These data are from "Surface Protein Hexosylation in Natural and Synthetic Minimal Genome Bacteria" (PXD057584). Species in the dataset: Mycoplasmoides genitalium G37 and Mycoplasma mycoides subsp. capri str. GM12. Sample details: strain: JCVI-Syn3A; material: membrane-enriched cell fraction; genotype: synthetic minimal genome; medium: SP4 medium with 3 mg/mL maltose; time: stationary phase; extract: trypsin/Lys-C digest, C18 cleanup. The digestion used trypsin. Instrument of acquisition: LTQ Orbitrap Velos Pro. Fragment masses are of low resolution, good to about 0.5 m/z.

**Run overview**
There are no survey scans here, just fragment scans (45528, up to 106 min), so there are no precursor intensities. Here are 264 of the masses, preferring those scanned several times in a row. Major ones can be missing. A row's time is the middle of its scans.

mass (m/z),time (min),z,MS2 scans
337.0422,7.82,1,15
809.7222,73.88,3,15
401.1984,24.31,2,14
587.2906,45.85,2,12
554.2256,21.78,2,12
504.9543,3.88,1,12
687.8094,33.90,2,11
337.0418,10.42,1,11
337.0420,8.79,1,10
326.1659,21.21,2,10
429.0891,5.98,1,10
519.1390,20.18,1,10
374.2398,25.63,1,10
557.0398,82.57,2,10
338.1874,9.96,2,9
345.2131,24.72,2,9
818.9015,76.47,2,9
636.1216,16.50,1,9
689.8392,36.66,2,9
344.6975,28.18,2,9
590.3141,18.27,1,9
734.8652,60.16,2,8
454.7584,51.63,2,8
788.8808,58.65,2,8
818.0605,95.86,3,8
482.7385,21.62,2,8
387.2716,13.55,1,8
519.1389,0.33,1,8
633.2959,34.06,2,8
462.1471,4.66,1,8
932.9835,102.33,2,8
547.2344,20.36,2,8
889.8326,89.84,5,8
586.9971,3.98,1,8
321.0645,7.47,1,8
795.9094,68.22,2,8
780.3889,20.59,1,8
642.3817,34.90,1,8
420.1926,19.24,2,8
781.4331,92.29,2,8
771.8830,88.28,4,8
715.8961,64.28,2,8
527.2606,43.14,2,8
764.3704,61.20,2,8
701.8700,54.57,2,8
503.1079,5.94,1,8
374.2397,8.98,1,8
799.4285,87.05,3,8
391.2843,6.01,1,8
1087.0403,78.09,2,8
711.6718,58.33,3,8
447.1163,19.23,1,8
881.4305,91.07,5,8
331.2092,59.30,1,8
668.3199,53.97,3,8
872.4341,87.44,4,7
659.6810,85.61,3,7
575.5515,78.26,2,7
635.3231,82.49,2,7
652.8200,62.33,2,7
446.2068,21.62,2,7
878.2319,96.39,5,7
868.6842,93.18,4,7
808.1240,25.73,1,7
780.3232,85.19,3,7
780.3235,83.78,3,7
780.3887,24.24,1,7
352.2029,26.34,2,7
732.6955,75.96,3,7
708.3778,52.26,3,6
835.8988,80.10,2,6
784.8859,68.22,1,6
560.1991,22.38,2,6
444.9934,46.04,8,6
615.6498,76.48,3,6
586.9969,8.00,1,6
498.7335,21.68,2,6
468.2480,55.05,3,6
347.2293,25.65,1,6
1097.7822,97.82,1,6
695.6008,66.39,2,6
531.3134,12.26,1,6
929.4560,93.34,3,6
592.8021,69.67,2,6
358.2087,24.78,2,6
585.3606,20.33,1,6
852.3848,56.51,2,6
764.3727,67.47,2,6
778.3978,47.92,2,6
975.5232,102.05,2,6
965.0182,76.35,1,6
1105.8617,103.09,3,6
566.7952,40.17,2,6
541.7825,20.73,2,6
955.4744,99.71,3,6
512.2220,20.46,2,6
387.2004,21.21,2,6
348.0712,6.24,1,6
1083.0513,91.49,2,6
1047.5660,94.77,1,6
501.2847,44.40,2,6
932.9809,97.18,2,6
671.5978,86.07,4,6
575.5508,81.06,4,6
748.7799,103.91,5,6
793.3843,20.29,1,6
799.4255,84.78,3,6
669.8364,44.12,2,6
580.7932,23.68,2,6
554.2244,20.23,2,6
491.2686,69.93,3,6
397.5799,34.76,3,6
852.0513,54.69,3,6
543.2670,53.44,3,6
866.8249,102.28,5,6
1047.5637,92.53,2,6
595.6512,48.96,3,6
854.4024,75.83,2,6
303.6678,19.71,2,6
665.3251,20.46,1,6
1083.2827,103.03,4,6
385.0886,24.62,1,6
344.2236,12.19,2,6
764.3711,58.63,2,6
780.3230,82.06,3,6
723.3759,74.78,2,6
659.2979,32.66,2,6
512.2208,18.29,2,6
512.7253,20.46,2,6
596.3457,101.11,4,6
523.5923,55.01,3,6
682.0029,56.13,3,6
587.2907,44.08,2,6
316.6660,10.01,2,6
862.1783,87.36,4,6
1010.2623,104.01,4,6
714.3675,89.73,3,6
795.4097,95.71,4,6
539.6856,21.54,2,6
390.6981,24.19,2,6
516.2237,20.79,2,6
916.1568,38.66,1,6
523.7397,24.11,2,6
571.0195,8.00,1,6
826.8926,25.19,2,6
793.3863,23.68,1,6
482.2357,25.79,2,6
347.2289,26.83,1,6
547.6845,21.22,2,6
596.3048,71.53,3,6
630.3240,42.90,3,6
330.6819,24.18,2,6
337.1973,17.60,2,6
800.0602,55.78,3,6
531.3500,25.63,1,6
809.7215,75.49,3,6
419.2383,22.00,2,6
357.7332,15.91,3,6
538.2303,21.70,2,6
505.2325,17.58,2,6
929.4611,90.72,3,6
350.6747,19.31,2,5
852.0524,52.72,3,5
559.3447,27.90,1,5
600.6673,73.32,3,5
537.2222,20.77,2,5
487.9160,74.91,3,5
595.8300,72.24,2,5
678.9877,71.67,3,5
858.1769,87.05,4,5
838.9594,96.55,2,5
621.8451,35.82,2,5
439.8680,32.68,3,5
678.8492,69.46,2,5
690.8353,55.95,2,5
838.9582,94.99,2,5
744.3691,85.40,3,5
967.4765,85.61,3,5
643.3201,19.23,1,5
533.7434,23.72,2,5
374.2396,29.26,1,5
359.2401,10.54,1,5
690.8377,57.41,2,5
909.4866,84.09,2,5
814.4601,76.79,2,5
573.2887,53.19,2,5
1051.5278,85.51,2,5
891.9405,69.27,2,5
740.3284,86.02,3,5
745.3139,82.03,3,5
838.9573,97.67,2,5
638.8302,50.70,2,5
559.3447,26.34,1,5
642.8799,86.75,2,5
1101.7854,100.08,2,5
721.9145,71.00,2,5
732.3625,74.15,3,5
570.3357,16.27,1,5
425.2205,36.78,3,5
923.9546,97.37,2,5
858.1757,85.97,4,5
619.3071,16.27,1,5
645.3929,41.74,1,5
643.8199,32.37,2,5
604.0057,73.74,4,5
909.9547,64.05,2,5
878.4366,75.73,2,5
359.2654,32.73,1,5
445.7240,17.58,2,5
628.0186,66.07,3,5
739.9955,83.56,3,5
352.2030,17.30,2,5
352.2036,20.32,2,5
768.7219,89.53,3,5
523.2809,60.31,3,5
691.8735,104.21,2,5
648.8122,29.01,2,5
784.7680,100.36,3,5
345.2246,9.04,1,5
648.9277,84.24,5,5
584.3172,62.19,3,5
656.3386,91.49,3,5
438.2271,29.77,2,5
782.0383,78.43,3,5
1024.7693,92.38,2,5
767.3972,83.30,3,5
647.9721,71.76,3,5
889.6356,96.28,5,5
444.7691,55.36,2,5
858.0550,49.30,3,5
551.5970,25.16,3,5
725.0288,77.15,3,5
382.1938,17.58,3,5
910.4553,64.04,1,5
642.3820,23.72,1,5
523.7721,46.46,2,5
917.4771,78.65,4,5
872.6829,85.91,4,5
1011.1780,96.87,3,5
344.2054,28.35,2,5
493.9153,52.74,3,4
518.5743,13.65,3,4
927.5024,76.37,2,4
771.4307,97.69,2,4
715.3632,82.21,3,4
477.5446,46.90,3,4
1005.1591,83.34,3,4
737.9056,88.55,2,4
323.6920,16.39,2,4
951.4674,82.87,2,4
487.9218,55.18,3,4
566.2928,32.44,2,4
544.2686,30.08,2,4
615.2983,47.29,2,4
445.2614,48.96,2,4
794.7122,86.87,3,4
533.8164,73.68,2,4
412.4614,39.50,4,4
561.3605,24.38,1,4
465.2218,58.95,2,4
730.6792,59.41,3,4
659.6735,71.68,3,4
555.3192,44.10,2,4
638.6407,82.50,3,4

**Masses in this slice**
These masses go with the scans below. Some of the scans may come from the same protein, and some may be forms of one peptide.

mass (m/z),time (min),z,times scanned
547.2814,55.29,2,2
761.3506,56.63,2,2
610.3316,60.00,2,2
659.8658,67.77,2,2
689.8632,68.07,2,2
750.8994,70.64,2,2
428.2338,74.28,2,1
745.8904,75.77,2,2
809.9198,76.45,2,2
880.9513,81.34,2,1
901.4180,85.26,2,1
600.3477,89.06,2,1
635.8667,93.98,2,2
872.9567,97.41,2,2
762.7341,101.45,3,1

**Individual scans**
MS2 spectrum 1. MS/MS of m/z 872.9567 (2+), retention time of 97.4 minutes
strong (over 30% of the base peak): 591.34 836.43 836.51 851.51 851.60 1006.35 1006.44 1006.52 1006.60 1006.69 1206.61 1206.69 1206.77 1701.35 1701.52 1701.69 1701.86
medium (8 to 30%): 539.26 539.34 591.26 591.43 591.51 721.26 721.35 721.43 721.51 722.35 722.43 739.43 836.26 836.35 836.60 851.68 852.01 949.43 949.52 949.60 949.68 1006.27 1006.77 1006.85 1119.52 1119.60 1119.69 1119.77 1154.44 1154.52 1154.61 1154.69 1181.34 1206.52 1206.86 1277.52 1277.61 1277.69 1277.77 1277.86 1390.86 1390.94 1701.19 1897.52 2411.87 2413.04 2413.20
Rank 1: PGAELASLGINMPAFTR
P(correct): 0.99
Close rivals: none
From: Large ribosomal subunit protein uL11 (rplK, P62437, Mycoplasma mycoides)
Peak labels:
m/z 1006.52: y(9)
m/z 1206.69: y(11)
m/z 836.43: y(7)
m/z 591.34: y(5)
m/z 1277.69: y(12)
m/z 949.52: y(8)
m/z 1119.60: y(10)
m/z 721.35: b(8)-H2O
m/z 1154.61: b(12)
m/z 1390.86: y(13)
m/z 539.26: b(6)
m/z 739.43: b(8)

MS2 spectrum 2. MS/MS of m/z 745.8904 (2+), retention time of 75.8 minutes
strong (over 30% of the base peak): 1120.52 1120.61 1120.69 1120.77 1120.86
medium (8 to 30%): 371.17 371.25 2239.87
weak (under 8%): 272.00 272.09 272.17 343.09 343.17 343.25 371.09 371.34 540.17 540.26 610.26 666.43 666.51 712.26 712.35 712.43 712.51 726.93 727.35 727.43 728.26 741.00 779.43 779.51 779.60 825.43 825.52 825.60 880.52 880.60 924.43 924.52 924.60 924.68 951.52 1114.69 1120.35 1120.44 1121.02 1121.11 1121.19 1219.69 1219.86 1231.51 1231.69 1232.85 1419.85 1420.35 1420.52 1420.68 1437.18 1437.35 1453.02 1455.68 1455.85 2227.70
Rank 1: GDVVPVVITAYDDK
P(correct): 0.99
Close rivals: none
From: Large ribosomal subunit protein uL11 (rplK, P62437, Mycoplasma mycoides)
Peak labels:
m/z 1120.69: y(10)
m/z 371.17: b(4)
m/z 712.35: y(6)
m/z 1219.86: y(11)
m/z 272.09: b(3)
m/z 343.17: a(4)
m/z 779.51: b(8)
m/z 825.52: y(7)
m/z 924.52: y(8)
m/z 666.43: b(7)
m/z 880.52: b(9)
m/z 540.17: y(4)
m/z 951.52: b(10)
m/z 1114.69: b(11)

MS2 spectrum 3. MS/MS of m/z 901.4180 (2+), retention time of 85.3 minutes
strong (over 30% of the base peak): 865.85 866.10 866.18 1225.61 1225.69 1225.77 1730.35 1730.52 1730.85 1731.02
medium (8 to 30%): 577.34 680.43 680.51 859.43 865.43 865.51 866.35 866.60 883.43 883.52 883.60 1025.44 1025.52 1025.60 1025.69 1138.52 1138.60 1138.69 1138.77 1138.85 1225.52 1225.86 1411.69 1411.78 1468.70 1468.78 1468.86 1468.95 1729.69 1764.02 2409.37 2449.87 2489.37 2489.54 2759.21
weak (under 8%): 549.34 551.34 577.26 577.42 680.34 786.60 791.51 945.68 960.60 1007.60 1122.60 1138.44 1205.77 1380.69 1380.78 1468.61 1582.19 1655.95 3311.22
Rank 1: YGLGWSLESEEEFQK
P(correct): 0.90
Close rivals: none
From: DUF177 domain-containing protein (TS59_0650, A0AAE2EJ34, Mycoplasma mycoides)
Peak labels:
m/z 1225.69: y(10)
m/z 1025.60: y(8)
m/z 1138.60: y(9)
m/z 1411.78: y(11)
m/z 1468.86: y(12)
m/z 680.51: y(5)
m/z 577.34: b(5)
m/z 1380.69: b(12)
m/z 551.34: y(4)
m/z 1582.19: y(13)
m/z 1007.60: y(8)-H2O
m/z 1122.60: b(10)
m/z 1655.95: b(14)
m/z 549.34: a(5)

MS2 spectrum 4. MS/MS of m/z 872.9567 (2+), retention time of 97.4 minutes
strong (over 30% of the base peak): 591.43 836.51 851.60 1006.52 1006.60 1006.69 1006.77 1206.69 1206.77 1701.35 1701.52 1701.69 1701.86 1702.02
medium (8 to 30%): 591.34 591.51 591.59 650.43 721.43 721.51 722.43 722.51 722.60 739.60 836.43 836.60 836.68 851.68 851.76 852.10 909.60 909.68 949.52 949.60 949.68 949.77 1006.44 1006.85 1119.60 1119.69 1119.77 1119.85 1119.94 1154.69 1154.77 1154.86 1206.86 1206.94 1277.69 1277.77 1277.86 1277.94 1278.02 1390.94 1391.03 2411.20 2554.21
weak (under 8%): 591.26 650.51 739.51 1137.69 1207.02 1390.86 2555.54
The same precursor as scan 1 and at about the same time. Shared peaks include that scan's y(5), y(7), y(8), y(9), y(10), y(11), y(12) and y(13).
Rank 1: PGAELASLGINMPAFTR
P(correct): 0.90
Close rivals: none
From: Large ribosomal subunit protein uL11 (rplK, P62437, Mycoplasma mycoides)
Peak labels:
m/z 1006.69: y(9)
m/z 1206.77: y(11)
m/z 591.43: y(5)
m/z 836.51: y(7)
m/z 1277.86: y(12)
m/z 1119.77: y(10)
m/z 722.51: y(6)
m/z 949.60: y(8)
m/z 721.43: b(8)-H2O
m/z 1154.77: b(12)
m/z 739.60: b(8)
m/z 1390.94: y(13)
m/z 909.60: b(10)
m/z 1137.69: b(12)-NH3

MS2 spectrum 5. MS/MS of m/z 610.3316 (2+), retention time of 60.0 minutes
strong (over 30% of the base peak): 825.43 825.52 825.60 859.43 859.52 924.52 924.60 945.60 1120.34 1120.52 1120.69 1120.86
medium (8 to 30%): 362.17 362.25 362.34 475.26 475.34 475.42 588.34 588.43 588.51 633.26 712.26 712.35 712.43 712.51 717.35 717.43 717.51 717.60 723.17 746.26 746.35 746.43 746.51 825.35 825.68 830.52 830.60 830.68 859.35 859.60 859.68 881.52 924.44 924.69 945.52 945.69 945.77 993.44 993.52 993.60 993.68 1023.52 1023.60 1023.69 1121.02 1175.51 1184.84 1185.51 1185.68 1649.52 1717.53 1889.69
Against scan 2, this peptide measures about 271.12 Da lighter. Recurring here: scan 2's y(6), y(7), y(8) and y(10).
Rank 1: VPVVITAYDDK
P(correct): 0.65
Close rivals: something else (prob. 0.35)
From: Large ribosomal subunit protein uL11 (rplK, P62437, Mycoplasma mycoides), if the peptide is right
Peak labels:
m/z 1120.69: y(10)
m/z 825.52: y(7)
m/z 924.60: y(8)
m/z 712.43: y(6)
m/z 1023.60: y(9)

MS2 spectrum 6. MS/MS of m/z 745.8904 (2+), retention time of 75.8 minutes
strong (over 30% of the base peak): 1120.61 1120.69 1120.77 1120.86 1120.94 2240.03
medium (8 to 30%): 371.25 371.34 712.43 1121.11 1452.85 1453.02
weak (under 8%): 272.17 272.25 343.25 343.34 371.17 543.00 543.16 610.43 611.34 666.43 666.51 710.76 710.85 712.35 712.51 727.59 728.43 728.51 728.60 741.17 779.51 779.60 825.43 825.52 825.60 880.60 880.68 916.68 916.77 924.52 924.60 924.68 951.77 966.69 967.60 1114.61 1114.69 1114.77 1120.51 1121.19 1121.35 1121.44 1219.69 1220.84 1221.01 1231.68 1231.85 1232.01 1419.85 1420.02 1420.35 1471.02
Same precursor as scan 2 and at about the same time. Shared peaks include scan 2's b(9), b(10), b(11), y(6), y(7), y(8), y(10) and y(11).
Rank 1: GDVVPVVITAYDDK
P(correct): 0.90
Close rivals: none
From: Large ribosomal subunit protein uL11 (rplK, P62437, Mycoplasma mycoides)
Peak labels:
m/z 1120.69: y(10)
m/z 371.25: b(4)
m/z 712.43: y(6)
m/z 825.52: y(7)
m/z 272.17: b(3)
m/z 1219.69: y(11)
m/z 611.34: y(5)
m/z 1114.69: b(11)
m/z 779.60: b(8)
m/z 924.60: y(8)
m/z 880.60: b(9)
m/z 610.43: y(11)++
m/z 666.51: b(7)
m/z 343.25: a(4)
m/z 951.77: b(10)

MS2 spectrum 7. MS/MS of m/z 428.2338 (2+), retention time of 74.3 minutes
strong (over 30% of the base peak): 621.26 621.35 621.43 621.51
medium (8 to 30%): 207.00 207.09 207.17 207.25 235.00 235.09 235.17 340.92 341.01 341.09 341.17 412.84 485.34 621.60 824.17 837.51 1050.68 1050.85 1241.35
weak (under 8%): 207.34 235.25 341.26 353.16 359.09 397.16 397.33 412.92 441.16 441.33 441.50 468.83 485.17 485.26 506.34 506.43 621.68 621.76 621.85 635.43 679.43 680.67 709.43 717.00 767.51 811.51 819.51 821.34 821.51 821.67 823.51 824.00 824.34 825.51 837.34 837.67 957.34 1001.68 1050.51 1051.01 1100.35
Rank 1: SFDFVLK
P(correct): 0.90
Close rivals: none
From: Large ribosomal subunit protein uL11 (rplK, P62437, Mycoplasma mycoides)
Peak labels:
m/z 621.43: y(5)
m/z 341.09: y(3)-H2O
m/z 207.09: a(2)
m/z 235.09: b(2)
m/z 506.34: y(4)
m/z 359.09: y(3)
m/z 709.43: b(6)

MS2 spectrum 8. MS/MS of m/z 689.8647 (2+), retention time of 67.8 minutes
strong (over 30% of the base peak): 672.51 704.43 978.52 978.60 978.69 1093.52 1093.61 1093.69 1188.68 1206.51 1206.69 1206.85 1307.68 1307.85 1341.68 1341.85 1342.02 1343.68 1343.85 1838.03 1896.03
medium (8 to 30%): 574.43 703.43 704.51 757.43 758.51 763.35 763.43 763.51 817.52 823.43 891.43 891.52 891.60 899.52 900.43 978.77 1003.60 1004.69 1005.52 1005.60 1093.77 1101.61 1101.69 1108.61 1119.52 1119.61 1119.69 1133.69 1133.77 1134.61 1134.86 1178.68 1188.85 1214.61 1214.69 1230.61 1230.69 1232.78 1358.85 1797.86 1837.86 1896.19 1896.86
Rank 1: ATLDSQNEFILK
P(correct): 0.90
Close rivals: none
From: Uncharacterized protein (TS59_0634, A0AAE2EHT0, Mycoplasma mycoides)
Peak labels:
m/z 1206.69: y(10)
m/z 1093.61: y(9)
m/z 978.60: y(8)
m/z 1307.68: y(11)
m/z 763.43: y(6)
m/z 1101.61: b(10)-H2O
m/z 1119.61: b(10)
m/z 891.52: y(7)
m/z 1214.69: b(11)-H2O
m/z 1232.78: b(11)

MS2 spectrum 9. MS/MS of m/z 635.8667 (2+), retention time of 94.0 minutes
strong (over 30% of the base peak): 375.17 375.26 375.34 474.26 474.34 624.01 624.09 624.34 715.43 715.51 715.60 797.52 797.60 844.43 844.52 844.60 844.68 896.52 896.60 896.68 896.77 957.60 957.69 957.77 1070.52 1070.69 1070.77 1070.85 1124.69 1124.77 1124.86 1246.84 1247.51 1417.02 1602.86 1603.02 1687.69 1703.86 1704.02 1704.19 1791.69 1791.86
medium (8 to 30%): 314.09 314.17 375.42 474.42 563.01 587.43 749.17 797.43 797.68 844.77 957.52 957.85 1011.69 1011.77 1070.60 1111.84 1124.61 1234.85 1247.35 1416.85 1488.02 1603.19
Rank 1: AELLEQLVDIK
P(correct): 0.90
Close rivals: none
From: Uncharacterized protein (TS59_0634, A0AAE2EHT0, Mycoplasma mycoides)
Peak labels:
m/z 896.60: b(8)
m/z 844.60: y(7)
m/z 1070.69: y(9)
m/z 375.26: y(3)
m/z 957.69: y(8)
m/z 474.34: y(4)
m/z 797.60: b(7)
m/z 715.51: y(6)
m/z 1124.77: b(10)
m/z 314.17: b(3)
m/z 587.43: y(5)
m/z 1011.69: b(9)

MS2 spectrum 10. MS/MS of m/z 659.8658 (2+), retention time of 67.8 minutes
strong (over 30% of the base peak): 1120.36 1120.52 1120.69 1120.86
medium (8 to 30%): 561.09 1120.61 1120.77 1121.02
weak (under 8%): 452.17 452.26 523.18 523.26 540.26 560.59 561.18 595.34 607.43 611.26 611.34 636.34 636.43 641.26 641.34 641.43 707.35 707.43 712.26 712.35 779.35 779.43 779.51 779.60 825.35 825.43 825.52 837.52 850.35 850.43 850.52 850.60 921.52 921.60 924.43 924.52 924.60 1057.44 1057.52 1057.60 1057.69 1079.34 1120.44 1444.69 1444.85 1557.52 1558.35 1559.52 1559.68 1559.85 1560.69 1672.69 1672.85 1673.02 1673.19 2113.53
Compared with scan 2, this peptide measures about 172.05 Da lighter. Recurring here: scan 2's y(4), y(7) and y(10). Moved by the same mass: scan 2's b(8) to 607.43 (b(6) here), b(10) to 779.51 (b(8) here).
Rank 1: VVPVVITAYDDK
P(correct): 0.90
Close rivals: none
From: Large ribosomal subunit protein uL11 (rplK, P62437, Mycoplasma mycoides)
Peak labels:
m/z 1120.52: y(10)
m/z 561.09: y(10)++
m/z 779.51: b(8)
m/z 825.43: y(7)
m/z 1057.52: b(10)
m/z 611.34: y(5)
m/z 540.26: y(4)
m/z 607.43: b(6)

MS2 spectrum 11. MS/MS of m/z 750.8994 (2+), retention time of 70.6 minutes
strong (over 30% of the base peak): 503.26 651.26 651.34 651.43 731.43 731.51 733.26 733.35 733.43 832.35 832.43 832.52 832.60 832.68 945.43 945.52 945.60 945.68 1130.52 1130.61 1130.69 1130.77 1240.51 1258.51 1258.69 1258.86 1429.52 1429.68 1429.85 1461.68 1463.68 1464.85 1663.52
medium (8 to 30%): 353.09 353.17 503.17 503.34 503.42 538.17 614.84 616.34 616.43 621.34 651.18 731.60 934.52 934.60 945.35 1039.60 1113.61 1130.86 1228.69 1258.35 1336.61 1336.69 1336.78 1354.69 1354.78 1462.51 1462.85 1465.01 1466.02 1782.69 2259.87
Rank 1: ELQGQLTDLDQIK
P(correct): 0.99
Close rivals: none
From: DUF177 domain-containing protein (TS59_0650, A0AAE2EJ34, Mycoplasma mycoides)
Peak labels:
m/z 832.43: y(7)
m/z 945.52: y(8)
m/z 1130.69: y(10)
m/z 1258.69: y(11)
m/z 731.43: y(6)
m/z 651.34: b(6)-H2O
m/z 503.26: y(4)
m/z 1336.69: b(12)-H2O
m/z 353.09: b(3)-H2O
m/z 1113.61: b(10)
m/z 1354.69: b(12)
m/z 538.17: b(5)-H2O
m/z 616.43: y(5)

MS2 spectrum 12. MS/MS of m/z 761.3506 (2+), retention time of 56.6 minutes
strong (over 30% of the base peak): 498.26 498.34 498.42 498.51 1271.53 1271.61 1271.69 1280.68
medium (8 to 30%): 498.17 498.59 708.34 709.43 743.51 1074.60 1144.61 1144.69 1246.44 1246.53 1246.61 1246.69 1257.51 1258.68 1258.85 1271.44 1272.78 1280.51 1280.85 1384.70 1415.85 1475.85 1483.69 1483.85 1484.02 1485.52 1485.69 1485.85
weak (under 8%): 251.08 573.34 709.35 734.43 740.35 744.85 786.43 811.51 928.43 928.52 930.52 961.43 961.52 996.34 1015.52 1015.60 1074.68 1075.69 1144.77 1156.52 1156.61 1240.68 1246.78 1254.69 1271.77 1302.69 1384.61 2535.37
Rank 1: HIDNNYGFLGDEK
P(correct): 0.90
Close rivals: none
From: Uncharacterized protein (TS59_0634, A0AAE2EHT0, Mycoplasma mycoides)
Peak labels:
m/z 1271.61: y(11)
m/z 1246.61: b(11)
m/z 1384.70: y(12)
m/z 1074.60: b(9)
m/z 708.34: y(6)
m/z 928.43: y(8)
m/z 1156.52: y(10)
m/z 961.43: b(8)
m/z 251.08: b(2)
m/z 1254.69: y(11)-NH3
m/z 786.43: a(7)
m/z 740.35: b(6)-NH3

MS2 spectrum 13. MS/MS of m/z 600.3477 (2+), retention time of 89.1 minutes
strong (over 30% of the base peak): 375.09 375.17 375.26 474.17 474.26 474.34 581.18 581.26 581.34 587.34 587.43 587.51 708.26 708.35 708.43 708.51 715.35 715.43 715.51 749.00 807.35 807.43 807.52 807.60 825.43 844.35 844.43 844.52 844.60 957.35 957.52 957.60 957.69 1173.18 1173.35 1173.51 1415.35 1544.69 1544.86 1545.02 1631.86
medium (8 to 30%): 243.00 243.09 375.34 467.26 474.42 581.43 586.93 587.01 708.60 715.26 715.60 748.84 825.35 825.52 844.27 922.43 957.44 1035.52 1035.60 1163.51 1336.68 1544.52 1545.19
Against scan 9, this peptide measures about 71.04 Da lighter. Shared peaks include scan 9's y(3), y(4), y(5), y(6), y(7) and y(8). Moved by the same mass: scan 9's b(3) to 243.00 (b(2) here), b(8) to 825.43 (b(7) here).
Rank 1: ELLEQLVDIK
P(correct): 0.99
Close rivals: none
From: Uncharacterized protein (TS59_0634, A0AAE2EHT0, Mycoplasma mycoides)
Peak labels:
m/z 375.17: y(3)
m/z 957.52: y(8)
m/z 844.43: y(7)
m/z 708.35: b(6)-H2O
m/z 807.43: b(7)-H2O
m/z 587.34: y(5)
m/z 715.43: y(6)
m/z 474.26: y(4)
m/z 825.43: b(7)
m/z 1035.52: b(9)-H2O
m/z 467.26: b(4)-H2O
m/z 243.00: b(2)
m/z 922.43: b(8)-H2O

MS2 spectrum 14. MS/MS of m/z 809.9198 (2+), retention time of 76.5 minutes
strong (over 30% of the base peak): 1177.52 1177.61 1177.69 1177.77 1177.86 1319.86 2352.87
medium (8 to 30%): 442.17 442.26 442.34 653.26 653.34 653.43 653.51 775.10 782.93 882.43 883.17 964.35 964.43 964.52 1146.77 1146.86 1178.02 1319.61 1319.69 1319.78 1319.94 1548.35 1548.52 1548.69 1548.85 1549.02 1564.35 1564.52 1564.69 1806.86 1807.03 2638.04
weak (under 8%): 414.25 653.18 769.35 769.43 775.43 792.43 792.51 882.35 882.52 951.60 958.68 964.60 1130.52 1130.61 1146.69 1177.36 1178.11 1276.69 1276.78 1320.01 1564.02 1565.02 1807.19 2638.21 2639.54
Rank 1: AGDVVPVVITAYD(cam)DK
P(correct): 0.20
Close rivals: AGDVVPVVITAYDD(cam)K (prob. 0.15); something else (prob. 0.65)
From: Large ribosomal subunit protein uL11 (rplK, P62437, Mycoplasma mycoides), if the peptide is right
Peak labels under the best match:
m/z 1177.69: y(10)
m/z 442.26: b(5)
m/z 964.43: y(8)-NH3
m/z 882.43: y(7)
m/z 1276.78: y(11)
m/z 769.35: y(6)
m/z 951.60: b(10)
m/z 414.25: a(5)

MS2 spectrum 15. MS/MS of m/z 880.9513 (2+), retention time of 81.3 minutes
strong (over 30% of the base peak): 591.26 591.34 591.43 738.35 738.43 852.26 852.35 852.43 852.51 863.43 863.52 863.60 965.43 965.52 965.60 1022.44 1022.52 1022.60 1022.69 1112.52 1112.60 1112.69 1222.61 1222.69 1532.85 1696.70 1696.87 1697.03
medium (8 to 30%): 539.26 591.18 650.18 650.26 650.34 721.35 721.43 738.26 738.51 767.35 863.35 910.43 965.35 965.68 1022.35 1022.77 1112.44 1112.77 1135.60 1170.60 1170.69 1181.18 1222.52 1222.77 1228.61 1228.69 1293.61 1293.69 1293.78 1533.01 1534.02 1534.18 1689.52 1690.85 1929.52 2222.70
Against scan 1, the neutral mass is about 15.99 Da heavier. The peaks in common include scan 1's b(6) and y(5). Shifted by that mass: that scan's b(12) to 1170.69, y(7) to 852.43, y(8) to 965.52, y(9) to 1022.52, y(10) to 1135.60.
Rank 1: PGAELASLGINM(ox)PAFTR
P(correct): 0.90
Close rivals: none
From: Large ribosomal subunit protein uL11 (rplK, P62437, Mycoplasma mycoides)
Peak labels:
m/z 852.43: y(7)
m/z 1022.52: y(9)
m/z 591.34: y(5)
m/z 965.52: y(8)
m/z 1222.61: y(11)
m/z 738.35: y(6)
m/z 1293.69: y(12)
m/z 1135.60: y(10)
m/z 1170.69: b(12)
m/z 539.26: b(6)
m/z 721.35: b(8)-H2O or y(6)-NH3

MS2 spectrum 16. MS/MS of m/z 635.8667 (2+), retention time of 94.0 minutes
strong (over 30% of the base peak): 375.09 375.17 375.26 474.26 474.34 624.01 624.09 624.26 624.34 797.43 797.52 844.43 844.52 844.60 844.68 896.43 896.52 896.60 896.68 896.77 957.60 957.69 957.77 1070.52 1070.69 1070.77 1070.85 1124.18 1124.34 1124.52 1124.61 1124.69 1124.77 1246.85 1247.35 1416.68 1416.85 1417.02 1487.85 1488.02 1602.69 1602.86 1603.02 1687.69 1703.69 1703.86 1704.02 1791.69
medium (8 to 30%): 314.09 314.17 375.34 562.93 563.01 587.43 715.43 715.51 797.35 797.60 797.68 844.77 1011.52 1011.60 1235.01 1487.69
The same precursor as scan 9 and at about the same time. Shared peaks include that scan's b(10), y(3), y(4), y(5), y(6), y(7), y(8) and y(9).
Rank 1: AELLEQLVDIK
P(correct): 0.90
Close rivals: none
From: Uncharacterized protein (TS59_0634, A0AAE2EHT0, Mycoplasma mycoides)
Peak labels:
m/z 896.60: b(8)
m/z 844.52: y(7)
m/z 1070.69: y(9)
m/z 375.17: y(3)
m/z 1124.69: b(10)
m/z 797.52: b(7)
m/z 957.69: y(8)
m/z 474.34: y(4)
m/z 715.43: y(6)
m/z 1011.60: b(9)
m/z 587.43: y(5)
m/z 314.09: b(3)

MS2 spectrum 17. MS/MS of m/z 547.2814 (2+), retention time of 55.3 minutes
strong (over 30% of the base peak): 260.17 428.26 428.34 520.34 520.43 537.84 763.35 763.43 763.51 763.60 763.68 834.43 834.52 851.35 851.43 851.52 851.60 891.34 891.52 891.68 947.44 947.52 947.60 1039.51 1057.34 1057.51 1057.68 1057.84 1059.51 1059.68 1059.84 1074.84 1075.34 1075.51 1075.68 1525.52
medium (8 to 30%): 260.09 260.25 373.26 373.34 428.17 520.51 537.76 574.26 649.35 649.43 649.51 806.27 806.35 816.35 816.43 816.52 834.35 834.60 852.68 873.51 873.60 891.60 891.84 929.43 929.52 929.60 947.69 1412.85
Compared with scan 8, the neutral mass is about 285.17 Da lighter. Recurring here: scan 8's y(6) and y(7). Shifted by that mass: scan 8's b(10) to 834.52 (b(7) here), b(11) to 947.52 (b(8) here).
Rank 1: DSQNEFILK
P(correct): 0.90
Close rivals: none
From: Uncharacterized protein (TS59_0634, A0AAE2EHT0, Mycoplasma mycoides)
Peak labels:
m/z 891.52: y(7)
m/z 763.51: y(6)
m/z 520.43: y(4)
m/z 947.52: b(8)
m/z 834.52: b(7)
m/z 260.17: y(2)
m/z 929.52: b(8)-H2O
m/z 649.43: y(5)
m/z 816.43: b(7)-H2O
m/z 873.51: y(7)-H2O
m/z 428.17: b(4)-NH3
m/z 373.26: y(3)
m/z 574.26: b(5)

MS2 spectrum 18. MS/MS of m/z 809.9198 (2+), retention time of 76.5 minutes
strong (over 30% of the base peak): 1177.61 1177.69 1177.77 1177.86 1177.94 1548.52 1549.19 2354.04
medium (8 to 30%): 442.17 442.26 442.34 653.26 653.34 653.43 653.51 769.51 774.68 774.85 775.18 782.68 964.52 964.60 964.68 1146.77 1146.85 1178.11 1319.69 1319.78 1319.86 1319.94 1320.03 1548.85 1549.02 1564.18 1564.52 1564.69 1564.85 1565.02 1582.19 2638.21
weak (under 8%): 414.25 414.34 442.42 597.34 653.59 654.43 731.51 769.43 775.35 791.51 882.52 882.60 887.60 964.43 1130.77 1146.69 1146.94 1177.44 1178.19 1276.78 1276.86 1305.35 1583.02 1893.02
Rank 1: AGDVVPVVITAYD(cam)DK
P(correct): 0.20
Close rivals: AGDVVPVVITAYDD(cam)K (prob. 0.15); something else (prob. 0.65)
From: Large ribosomal subunit protein uL11 (rplK, P62437, Mycoplasma mycoides), if the peptide is right
Peak labels under the best match:
m/z 1177.77: y(10)
m/z 774.85: y(14)++
m/z 442.26: b(5)
m/z 964.60: y(8)-NH3
m/z 769.51: y(6)
m/z 882.60: y(7)
m/z 1276.86: y(11)
m/z 597.34: y(4)
m/z 414.25: a(5)

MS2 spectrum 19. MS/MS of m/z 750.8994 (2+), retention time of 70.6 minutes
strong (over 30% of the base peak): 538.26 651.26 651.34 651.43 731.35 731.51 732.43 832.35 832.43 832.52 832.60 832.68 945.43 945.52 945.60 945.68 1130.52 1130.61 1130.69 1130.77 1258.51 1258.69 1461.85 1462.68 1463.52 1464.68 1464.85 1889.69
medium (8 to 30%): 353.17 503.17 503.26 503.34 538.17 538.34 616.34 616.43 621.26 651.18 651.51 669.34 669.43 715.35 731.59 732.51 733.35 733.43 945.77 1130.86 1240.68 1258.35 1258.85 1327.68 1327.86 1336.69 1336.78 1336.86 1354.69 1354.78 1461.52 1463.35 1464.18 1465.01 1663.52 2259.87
The same precursor as scan 11 and at about the same time. The peaks in common include scan 11's b(12), y(4), y(5), y(6), y(7), y(8), y(10) and y(11).
Rank 1: ELQGQLTDLDQIK
P(correct): 0.99
Close rivals: none
From: DUF177 domain-containing protein (TS59_0650, A0AAE2EJ34, Mycoplasma mycoides)
Peak labels:
m/z 832.52: y(7)
m/z 945.60: y(8)
m/z 1130.69: y(10)
m/z 1258.69: y(11)
m/z 651.34: b(6)-H2O
m/z 731.51: y(6)
m/z 538.26: b(5)-H2O
m/z 503.26: y(4)
m/z 1240.68: y(11)-H2O
m/z 616.43: y(5)
m/z 1336.78: b(12)-H2O
m/z 1354.78: b(12)
m/z 353.17: b(3)-H2O
m/z 669.34: b(6)

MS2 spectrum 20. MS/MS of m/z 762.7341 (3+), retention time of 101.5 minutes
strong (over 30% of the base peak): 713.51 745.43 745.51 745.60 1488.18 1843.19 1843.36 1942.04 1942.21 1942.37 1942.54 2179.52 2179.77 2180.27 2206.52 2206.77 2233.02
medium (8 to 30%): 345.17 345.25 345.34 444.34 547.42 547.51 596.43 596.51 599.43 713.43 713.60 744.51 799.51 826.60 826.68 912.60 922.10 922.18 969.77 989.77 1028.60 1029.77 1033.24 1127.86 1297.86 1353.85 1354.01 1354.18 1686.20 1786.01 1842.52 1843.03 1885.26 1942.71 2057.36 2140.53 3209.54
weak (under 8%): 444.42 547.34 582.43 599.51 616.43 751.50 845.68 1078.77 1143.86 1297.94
Rank 1: EEENLAILNAYLNNQIVPTK
P(correct): 0.85
Close rivals: something else (prob. 0.15)
From: Transmembrane protein (TS59_0385, A0AAE2EI13, Mycoplasma mycoides)
Peak labels:
m/z 1942.37: b(17)
m/z 1843.36: b(16)
m/z 1488.18: y(13)
m/z 345.25: y(3)
m/z 922.10: b(16)++
m/z 744.51: b(13)++ or y(13)++
m/z 2140.53: b(19) or y(19)-NH3
m/z 912.60: b(8)
m/z 799.51: b(7) or y(7)
m/z 444.34: y(4)

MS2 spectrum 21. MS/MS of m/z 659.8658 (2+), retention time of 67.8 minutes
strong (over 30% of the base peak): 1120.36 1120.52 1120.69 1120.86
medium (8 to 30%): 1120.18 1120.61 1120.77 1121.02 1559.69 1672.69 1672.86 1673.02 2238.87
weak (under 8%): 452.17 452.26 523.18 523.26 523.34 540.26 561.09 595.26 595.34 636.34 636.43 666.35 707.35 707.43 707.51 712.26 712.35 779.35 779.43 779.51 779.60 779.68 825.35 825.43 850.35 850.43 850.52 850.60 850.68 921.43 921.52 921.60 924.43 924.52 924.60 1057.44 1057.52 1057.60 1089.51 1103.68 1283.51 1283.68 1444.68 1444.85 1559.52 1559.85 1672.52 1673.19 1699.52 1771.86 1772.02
Same precursor as scan 10 and at about the same time. Shared peaks include scan 10's b(8), b(10), y(4), y(7), y(10) and y(10)++.
Rank 1: VVPVVITAYDDK
P(correct): 0.75
Close rivals: something else (prob. 0.25)
From: Large ribosomal subunit protein uL11 (rplK, P62437, Mycoplasma mycoides), if the peptide is right
Peak labels:
m/z 1120.52: y(10)
m/z 779.51: b(8)
m/z 561.09: y(10)++
m/z 1057.52: b(10)
m/z 523.26: y(4)-NH3
m/z 712.35: y(6)
m/z 825.35: y(7)
m/z 1103.68: y(10)-NH3
m/z 540.26: y(4)

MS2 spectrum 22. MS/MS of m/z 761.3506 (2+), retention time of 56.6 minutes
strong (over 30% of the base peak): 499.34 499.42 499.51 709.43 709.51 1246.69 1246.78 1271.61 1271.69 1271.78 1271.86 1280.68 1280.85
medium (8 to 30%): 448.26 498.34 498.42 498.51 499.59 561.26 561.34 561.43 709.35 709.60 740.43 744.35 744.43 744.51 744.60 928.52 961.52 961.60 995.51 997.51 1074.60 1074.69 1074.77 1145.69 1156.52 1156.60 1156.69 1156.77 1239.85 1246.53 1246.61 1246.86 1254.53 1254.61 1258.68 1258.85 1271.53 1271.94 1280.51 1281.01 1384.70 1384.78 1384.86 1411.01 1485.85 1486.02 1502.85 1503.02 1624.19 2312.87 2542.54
The same precursor as scan 12 and at about the same time. The peaks in common include scan 12's b(8), b(9), b(11), y(8), y(10), y(11) and y(12).
Rank 1: HIDNNYGFLGDEK
P(correct): 0.90
Close rivals: none
From: Uncharacterized protein (TS59_0634, A0AAE2EHT0, Mycoplasma mycoides)
Peak labels:
m/z 1271.69: y(11)
m/z 1246.78: b(11)
m/z 1074.69: b(9)
m/z 961.60: b(8)
m/z 1156.77: y(10)
m/z 1384.78: y(12)
m/z 561.34: y(5)
m/z 928.52: y(8)
m/z 448.26: y(4)
m/z 1254.61: y(11)-NH3
m/z 740.43: b(6)-NH3

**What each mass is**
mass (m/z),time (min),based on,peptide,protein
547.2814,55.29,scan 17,DSQNEFILK,Uncharacterized protein (A0AAE2EHT0)
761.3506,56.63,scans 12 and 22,HIDNNYGFLGDEK,Uncharacterized protein (A0AAE2EHT0)
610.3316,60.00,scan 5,VPVVITAYDDK (uncertain),"rplK, if the peptide is right"
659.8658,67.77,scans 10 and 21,VVPVVITAYDDK,rplK
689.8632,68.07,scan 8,ATLDSQNEFILK,Uncharacterized protein (A0AAE2EHT0)
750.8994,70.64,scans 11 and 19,ELQGQLTDLDQIK,DUF177 domain-containing protein (A0AAE2EJ34)
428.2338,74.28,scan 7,SFDFVLK,rplK
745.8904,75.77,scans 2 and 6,GDVVPVVITAYDDK,rplK
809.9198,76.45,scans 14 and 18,AGDVVPVVITAYD(cam)DK (only a guess),"rplK, if the peptide is right"
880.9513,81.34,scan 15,PGAELASLGINM(ox)PAFTR,rplK
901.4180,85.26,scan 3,YGLGWSLESEEEFQK,DUF177 domain-containing protein (A0AAE2EJ34)
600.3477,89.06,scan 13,ELLEQLVDIK,Uncharacterized protein (A0AAE2EHT0)
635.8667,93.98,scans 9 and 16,AELLEQLVDIK,Uncharacterized protein (A0AAE2EHT0)
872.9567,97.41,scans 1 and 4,PGAELASLGINMPAFTR,rplK
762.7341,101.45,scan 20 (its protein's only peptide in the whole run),EEENLAILNAYLNNQIVPTK,Transmembrane protein (A0AAE2EI13) (rests on one peptide)

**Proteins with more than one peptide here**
- Scans 1, 2, 4, 6, 7, 10 and 15: 4 peptides of Large ribosomal subunit protein uL11 (rplK, P62437, Mycoplasma mycoides). These scans cover residues 20-36 and 47-67 of its 142 residues. Scans 5, 14, 18 and 21 may belong here too.
- Scans 3, 11 and 19: 2 peptides of DUF177 domain-containing protein (TS59_0650, A0AAE2EJ34, Mycoplasma mycoides). These scans cover residues 17-29 and 135-149 of its 172 residues.
- Scans 8, 9, 12, 13, 16, 17 and 22: 5 peptides of Uncharacterized protein (TS59_0634, A0AAE2EHT0, Mycoplasma mycoides). These scans cover residues 65-76, 82-92 and 122-134 of its 207 residues.